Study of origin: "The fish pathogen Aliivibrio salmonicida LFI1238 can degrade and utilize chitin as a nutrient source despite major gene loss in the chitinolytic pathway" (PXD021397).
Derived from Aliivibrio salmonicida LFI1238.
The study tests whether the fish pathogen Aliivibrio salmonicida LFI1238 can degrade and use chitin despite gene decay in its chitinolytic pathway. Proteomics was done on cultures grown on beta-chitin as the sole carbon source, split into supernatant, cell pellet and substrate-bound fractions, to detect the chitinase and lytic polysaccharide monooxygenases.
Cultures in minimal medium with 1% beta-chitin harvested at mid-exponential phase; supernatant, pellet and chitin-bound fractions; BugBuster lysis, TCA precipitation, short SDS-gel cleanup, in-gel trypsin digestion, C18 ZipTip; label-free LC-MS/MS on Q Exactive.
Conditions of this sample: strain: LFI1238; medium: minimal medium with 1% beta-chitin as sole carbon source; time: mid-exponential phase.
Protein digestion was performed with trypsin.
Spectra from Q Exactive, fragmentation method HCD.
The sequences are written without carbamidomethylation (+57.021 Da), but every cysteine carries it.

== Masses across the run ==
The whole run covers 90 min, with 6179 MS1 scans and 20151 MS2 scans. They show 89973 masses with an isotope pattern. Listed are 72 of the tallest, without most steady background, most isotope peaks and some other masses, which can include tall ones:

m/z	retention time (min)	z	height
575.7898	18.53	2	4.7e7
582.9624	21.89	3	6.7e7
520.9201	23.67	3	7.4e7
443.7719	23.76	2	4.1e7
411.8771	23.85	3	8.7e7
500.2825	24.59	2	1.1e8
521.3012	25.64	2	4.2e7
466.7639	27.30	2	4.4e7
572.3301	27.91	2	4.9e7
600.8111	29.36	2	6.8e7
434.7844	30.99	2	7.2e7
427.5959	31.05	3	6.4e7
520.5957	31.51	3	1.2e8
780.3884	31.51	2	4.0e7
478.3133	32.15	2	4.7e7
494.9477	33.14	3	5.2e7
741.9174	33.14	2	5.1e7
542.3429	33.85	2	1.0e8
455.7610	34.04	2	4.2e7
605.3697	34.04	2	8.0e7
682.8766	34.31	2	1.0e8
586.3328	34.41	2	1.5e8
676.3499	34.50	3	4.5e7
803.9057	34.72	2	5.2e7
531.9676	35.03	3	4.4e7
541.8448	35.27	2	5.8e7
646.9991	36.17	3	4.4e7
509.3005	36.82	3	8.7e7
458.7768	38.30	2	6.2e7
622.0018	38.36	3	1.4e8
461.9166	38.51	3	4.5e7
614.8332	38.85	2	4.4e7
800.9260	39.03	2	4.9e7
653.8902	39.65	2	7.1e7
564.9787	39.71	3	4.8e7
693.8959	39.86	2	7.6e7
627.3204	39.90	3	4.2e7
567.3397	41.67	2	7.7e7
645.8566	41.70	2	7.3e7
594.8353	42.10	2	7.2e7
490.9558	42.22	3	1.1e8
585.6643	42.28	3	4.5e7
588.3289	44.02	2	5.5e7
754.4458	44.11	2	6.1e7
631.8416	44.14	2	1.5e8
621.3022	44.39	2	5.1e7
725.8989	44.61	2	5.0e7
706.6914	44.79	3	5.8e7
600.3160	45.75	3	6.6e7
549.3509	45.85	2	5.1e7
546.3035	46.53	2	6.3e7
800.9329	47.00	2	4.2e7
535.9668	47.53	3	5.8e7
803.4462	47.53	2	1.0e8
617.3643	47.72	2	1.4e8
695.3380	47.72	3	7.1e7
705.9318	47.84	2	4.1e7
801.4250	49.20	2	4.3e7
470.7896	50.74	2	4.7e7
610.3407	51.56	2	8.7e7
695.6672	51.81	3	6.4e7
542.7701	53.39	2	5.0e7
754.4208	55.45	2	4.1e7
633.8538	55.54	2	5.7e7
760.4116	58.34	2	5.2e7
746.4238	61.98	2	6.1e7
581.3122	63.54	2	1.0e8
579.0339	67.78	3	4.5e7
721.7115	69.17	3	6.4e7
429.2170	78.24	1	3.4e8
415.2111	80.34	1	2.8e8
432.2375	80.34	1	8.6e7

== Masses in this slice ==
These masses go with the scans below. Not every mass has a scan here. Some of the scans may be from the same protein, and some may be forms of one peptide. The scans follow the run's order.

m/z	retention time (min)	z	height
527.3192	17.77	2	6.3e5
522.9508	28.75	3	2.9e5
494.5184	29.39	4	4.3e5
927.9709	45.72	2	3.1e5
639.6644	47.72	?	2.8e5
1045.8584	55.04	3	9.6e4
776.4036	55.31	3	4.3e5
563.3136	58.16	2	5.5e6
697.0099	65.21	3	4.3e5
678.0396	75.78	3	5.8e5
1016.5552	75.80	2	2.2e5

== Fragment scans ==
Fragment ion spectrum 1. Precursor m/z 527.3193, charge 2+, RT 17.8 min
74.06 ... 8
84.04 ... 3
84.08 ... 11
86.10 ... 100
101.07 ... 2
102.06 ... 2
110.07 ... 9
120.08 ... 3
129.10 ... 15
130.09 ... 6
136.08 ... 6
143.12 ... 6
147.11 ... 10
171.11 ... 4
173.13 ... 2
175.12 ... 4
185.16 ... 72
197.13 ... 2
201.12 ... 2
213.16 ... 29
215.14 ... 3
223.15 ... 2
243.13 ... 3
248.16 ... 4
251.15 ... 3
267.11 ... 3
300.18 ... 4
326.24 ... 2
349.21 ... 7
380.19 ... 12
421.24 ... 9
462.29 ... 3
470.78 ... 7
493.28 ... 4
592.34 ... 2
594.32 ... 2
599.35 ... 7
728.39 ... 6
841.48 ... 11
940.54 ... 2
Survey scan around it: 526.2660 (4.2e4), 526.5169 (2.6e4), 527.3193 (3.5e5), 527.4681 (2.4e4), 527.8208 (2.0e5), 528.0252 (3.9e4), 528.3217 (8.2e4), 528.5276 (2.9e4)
Identified fragments:
74.06 → imm. T
84.04 → imm. E-H2O
84.08 → imm. K-NH3
86.10 → imm. L/I
102.06 → imm. E
110.07 → imm. H
129.10 → y1-H2O
130.09 → y1-NH3
147.11 → y1
185.16 → a2
197.13 → int IT-H2O
213.16 → b2
215.14 → int IT
223.15 → int HI-CO
243.13 → int LE
248.16 → y2
251.15 → int HI
267.11 → int EH
300.18 → y5^2
326.24 → b3
349.21 → y3
380.19 → int LEH
421.24 → y7^2
462.29 → y4
470.78 → y8^2
493.28 → int LEHI
592.34 → b5
599.35 → y5
728.39 → y6
841.48 → y7
940.54 → y8
Sequences that fit:
* IVLEHITTK - very strong
From: Dihydroorotase (pyrC, B6ER91)

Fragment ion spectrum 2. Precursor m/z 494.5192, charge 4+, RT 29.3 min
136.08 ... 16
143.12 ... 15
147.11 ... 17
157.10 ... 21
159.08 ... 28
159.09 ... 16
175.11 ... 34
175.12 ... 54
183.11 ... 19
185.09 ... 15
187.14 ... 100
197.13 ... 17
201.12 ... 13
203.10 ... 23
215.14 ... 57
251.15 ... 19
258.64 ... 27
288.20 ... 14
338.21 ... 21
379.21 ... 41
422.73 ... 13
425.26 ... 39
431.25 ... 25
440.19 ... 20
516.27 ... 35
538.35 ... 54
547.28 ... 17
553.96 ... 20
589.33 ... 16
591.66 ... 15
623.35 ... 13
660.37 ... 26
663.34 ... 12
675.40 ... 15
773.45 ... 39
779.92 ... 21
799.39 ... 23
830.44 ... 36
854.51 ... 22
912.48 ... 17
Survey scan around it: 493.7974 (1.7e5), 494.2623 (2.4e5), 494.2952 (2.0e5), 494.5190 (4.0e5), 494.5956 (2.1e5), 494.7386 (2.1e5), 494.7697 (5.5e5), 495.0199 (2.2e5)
Identified fragments:
159.09 → imm. W
175.11 → a2
175.12 → y1
185.09 → b2-H2O
203.10 → b2
288.20 → y2
338.21 → y5^2
422.73 → y6-NH3^2
425.26 → y3
431.25 → y6^2
538.35 → y4
553.96 → y13^3
591.66 → y14^3
675.40 → y5
779.92 → y12^2
830.44 → y13^2
Sequences that fit:
* TTLTITRPDDWHLHLR - very strong
From: Dihydroorotase (pyrC, B6ER91)

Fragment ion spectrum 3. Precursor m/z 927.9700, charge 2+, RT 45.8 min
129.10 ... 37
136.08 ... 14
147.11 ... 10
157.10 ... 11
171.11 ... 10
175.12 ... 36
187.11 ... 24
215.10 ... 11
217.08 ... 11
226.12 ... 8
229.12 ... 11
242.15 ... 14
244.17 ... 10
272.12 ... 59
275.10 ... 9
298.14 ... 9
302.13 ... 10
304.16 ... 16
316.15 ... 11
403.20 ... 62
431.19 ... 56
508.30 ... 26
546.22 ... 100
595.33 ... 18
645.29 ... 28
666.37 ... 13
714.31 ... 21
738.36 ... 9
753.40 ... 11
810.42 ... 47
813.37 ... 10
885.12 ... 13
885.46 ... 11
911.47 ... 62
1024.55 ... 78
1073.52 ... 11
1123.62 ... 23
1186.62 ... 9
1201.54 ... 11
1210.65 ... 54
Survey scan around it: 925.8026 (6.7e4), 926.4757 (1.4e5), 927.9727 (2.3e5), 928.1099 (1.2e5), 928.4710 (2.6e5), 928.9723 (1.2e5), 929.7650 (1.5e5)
Identified fragments:
129.10 → int GV-CO
136.08 → imm. Y
157.10 → int GV
175.12 → y1
187.11 → int VS
215.10 → int VD
272.12 → int GVD
275.10 → b2
302.13 → int DVS
403.20 → a4
431.19 → b4
508.30 → y4
546.22 → b5
595.33 → y5
645.29 → b6
666.37 → y6
714.31 → b7-H2O
753.40 → y7
810.42 → y8
813.37 → b8-H2O
911.47 → y9
1024.55 → y10
1123.62 → y11
1210.65 → y12
Sequences that fit:
* [-17.0265]-QYGVDVSVLTGSASPVHR - very strong
From: Periplasmic protein involved in polysaccharide export (VSAL_I0277, B6EPI2)

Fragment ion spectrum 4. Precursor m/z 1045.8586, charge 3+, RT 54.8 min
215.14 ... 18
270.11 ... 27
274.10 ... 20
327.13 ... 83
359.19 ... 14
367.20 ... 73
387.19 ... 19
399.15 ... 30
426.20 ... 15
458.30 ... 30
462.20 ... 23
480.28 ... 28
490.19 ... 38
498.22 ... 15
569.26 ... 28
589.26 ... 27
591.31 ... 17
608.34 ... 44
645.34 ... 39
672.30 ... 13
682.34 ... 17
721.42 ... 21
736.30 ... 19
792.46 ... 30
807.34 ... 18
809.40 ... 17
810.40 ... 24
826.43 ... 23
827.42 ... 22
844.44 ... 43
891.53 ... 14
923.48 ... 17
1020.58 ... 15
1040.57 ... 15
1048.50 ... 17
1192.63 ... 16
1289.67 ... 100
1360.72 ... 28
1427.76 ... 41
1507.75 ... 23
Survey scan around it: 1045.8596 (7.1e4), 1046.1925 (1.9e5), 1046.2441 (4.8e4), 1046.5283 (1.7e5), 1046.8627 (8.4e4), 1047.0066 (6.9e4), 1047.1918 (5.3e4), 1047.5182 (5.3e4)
Identified fragments:
215.14 → b2
270.11 → int PGD
327.13 → int PND
367.20 → y3
399.15 → int PGDE
426.20 → int VPND
480.28 → y4
490.19 → int PNDY
498.22 → int PGDEV
569.26 → int PGDEVA
589.26 → int PNDYV
591.31 → y5-NH3
608.34 → y5
645.34 → y12^2
721.42 → y6
736.30 → int PNDYVM[+15.9949]
792.46 → y7
826.43 → b8-H2O
827.42 → b8-NH3
844.44 → b8
891.53 → y8
923.48 → b9-H2O
1020.58 → y9
1040.57 → b10
1048.50 → y19^2
1192.63 → y11
1289.67 → y12
1360.72 → y13
1507.75 → y14
Sequences that fit:
* TLTSVDNLPVPNDYVM[+15.9949]APGDEVAIQIYGK - very strong
From: Periplasmic protein involved in polysaccharide export (VSAL_I0277, B6EPI2)

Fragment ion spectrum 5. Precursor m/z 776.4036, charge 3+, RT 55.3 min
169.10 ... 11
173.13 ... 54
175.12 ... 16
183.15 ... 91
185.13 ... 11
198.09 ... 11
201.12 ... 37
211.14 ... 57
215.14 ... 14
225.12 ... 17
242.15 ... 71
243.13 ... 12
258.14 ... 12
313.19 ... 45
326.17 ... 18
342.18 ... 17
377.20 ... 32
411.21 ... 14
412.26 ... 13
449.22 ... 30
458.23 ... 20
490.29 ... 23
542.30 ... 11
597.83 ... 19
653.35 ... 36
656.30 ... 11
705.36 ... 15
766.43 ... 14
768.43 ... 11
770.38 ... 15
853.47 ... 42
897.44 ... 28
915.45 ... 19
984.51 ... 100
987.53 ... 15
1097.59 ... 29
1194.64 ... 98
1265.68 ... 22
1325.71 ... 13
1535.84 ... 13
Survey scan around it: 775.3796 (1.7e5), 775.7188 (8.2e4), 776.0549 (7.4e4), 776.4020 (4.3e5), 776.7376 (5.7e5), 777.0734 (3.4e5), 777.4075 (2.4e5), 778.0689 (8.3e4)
Identified fragments:
169.10 → int AP
173.13 → int SL-CO
183.15 → int PI-CO
201.12 → int SL
211.14 → int PI
215.14 → int LT
225.12 → b2-NH3
242.15 → b2
258.14 → y2-H2O
313.19 → b3
342.18 → int PIM
377.20 → y3
412.26 → b4
490.29 → y4
542.30 → int PIMSL
597.83 → y10^2
653.35 → y5
705.36 → int PIMSLY
766.43 → y6
853.47 → y7
897.44 → b9-H2O
915.45 → b9
984.51 → y8
1097.59 → y9
1194.64 → y10
1265.68 → y11
Sequences that fit:
* IQAVNSSNTFAPIMSLYLTEK - very strong
From: Dihydroorotase (pyrC, B6ER91)

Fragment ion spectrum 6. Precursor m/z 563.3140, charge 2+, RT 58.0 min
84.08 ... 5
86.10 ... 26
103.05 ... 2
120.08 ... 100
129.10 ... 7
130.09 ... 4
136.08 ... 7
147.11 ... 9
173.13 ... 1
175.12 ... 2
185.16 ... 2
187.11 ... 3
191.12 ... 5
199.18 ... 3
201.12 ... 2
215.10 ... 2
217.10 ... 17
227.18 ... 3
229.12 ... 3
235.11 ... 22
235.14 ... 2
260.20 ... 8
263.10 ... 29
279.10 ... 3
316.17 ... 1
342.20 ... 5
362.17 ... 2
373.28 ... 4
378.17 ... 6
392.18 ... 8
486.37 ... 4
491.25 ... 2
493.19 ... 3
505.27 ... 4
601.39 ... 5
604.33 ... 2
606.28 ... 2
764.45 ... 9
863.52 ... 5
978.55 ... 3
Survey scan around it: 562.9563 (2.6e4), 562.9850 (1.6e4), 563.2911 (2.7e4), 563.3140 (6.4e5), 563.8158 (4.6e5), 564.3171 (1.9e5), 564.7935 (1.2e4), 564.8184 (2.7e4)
Identified fragments:
84.08 → imm. K-NH3
86.10 → imm. L/I
120.08 → imm. F
129.10 → y1-H2O
130.09 → y1-NH3
136.08 → imm. Y
147.11 → y1
187.11 → int DV-CO
199.18 → int LL-CO
201.12 → int DL-CO
215.10 → int DV
227.18 → int LL
229.12 → int DL
235.11 → a2
260.20 → y2
263.10 → b2
279.10 → int YD
342.20 → int DLL
362.17 → b3
373.28 → y3
378.17 → int DVY
392.18 → int YDL
486.37 → y4
491.25 → int VYDL
493.19 → int DVYD
505.27 → int YDLL
601.39 → y5
764.45 → y6
863.52 → y7
978.55 → y8
Sequences that fit:
* FDVYDLLLK - very strong
From: Periplasmic protein involved in polysaccharide export (VSAL_I0277, B6EPI2)

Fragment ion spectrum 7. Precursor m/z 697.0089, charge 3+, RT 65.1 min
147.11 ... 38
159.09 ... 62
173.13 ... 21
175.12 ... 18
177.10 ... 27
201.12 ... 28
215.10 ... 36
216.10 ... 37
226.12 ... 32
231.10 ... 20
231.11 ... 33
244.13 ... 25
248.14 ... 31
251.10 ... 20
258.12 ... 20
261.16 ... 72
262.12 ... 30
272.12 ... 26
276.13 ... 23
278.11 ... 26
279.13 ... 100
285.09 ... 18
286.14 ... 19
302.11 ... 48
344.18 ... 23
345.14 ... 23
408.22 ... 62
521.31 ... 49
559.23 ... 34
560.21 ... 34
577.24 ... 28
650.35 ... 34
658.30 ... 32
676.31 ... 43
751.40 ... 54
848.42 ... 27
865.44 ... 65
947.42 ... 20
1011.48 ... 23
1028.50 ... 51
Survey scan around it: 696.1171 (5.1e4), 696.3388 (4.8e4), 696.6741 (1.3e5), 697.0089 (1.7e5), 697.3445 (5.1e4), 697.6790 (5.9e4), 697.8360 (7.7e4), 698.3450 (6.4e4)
Identified fragments: none made
Sequences that fit: none found
Several fragments fit a peptide of similar m/z: QFWDVVDGLYNTELFNK (3+), giving y1 147.11, y2 261.16, b2 276.13, y3 408.22, y4 521.31, b4 577.24, y5 650.35, b5 676.31, y6 751.40, y7 865.44, y8 1028.50

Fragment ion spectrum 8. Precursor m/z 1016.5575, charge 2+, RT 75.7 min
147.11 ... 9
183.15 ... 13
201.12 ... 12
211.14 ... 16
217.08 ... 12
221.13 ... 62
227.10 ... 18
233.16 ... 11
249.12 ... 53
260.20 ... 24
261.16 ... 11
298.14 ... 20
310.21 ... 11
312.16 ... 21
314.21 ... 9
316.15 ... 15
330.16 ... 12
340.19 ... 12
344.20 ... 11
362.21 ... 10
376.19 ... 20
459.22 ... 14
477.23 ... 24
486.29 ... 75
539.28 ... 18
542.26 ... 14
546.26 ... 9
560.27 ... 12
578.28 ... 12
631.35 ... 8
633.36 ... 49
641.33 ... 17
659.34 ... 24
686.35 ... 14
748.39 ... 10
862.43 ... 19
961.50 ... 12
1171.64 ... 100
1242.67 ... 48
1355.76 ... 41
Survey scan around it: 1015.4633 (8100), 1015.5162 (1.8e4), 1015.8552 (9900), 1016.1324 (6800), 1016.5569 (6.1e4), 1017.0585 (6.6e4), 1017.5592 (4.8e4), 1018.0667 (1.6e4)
Identified fragments:
147.11 → y1
183.15 → int PI-CO
201.12 → int TV
211.14 → int PI
217.08 → int DT
221.13 → a2
227.10 → int PE
233.16 → int FL-CO
249.12 → b2
260.20 → y2
261.16 → int FL
298.14 → int DTV-H2O
310.21 → int PIV
312.16 → int LDT-H2O
314.21 → int TVL
316.15 → int DTV
330.16 → int LDT
340.19 → int PEL
344.20 → b3-H2O
362.21 → b3
376.19 → int FLD
459.22 → b4-H2O
477.23 → b4
486.29 → y4
539.28 → int PIVND
560.27 → b5-H2O
578.28 → b5
633.36 → y5
659.34 → b6-H2O
686.35 → int PIVNDF
748.39 → y6
862.43 → y7
961.50 → y8
1171.64 → y10
1242.67 → y11
1355.76 → y12
Sequences that fit:
* TFLDTVLAPIVNDFPELK - very strong
From: Dihydroorotase (pyrC, B6ER91)

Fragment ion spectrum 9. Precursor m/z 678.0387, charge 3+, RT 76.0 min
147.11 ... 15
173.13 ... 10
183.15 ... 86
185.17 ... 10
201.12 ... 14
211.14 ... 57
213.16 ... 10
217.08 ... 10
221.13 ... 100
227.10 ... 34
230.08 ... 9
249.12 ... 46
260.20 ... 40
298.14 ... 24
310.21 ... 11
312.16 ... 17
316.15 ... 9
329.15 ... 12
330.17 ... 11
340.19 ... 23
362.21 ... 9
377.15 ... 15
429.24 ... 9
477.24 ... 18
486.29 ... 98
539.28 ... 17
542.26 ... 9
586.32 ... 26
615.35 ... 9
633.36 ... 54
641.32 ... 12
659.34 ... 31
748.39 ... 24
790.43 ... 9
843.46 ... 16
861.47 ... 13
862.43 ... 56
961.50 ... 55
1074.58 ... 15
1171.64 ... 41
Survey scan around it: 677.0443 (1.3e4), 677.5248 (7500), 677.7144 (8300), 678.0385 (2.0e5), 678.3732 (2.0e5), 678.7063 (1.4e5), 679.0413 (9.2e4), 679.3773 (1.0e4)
Same neutral mass as scan 8, in a different charge state and at about the same time. The peaks in common include scan 8's y1, y2, y4, y5, y6, y7, y8 and y10.
Identified fragments:
147.11 → y1
173.13 → int TV-CO
183.15 → int PI-CO
185.17 → int VL-CO
201.12 → int TV
211.14 → int PI
213.16 → int VL
217.08 → int DT
221.13 → a2
227.10 → int PE
230.08 → int ND
249.12 → b2
260.20 → y2
298.14 → int DTV-H2O
310.21 → int PIV
312.16 → int LDT-H2O
316.15 → int DTV
329.15 → int VND
330.17 → int LDT
340.19 → int PEL
362.21 → b3
377.15 → int NDF
429.24 → int LDTV
477.24 → b4
486.29 → y4
539.28 → int PIVND
586.32 → y10^2
615.35 → y5-H2O
633.36 → y5
659.34 → b6-H2O
748.39 → y6
790.43 → b7
843.46 → b8-H2O
861.47 → b8
862.43 → y7
961.50 → y8
1074.58 → y9
1171.64 → y10
Sequences that fit:
* TFLDTVLAPIVNDFPELK - very strong
From: Dihydroorotase (pyrC, B6ER91)

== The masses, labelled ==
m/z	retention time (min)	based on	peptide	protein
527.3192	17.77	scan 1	IVLEHITTK	pyrC
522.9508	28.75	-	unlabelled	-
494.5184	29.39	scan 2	TTLTITRPDDWHLHLR	pyrC
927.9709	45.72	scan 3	[-17.0265]-QYGVDVSVLTGSASPVHR	Periplasmic protein involved in polysaccharide export (B6EPI2)
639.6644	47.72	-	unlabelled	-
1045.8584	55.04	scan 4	TLTSVDNLPVPNDYVM[+15.9949]APGDEVAIQIYGK	Periplasmic protein involved in polysaccharide export (B6EPI2)
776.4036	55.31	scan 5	IQAVNSSNTFAPIMSLYLTEK	pyrC
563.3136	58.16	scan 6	FDVYDLLLK	Periplasmic protein involved in polysaccharide export (B6EPI2)
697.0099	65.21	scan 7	unlabelled	-
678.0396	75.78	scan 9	TFLDTVLAPIVNDFPELK	pyrC
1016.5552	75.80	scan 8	TFLDTVLAPIVNDFPELK	pyrC

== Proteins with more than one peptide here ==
- Scans 1, 2, 5, 8 and 9: 4 peptides of Dihydroorotase (pyrC, B6ER91). These scans cover residues 2-17, 59-79 and 151-177 of its 342 residues.
- Scans 3, 4 and 6: 3 peptides of Periplasmic protein involved in polysaccharide export (VSAL_I0277, B6EPI2). These scans cover residues 46-63, 104-132 and 245-253 of its 869 residues.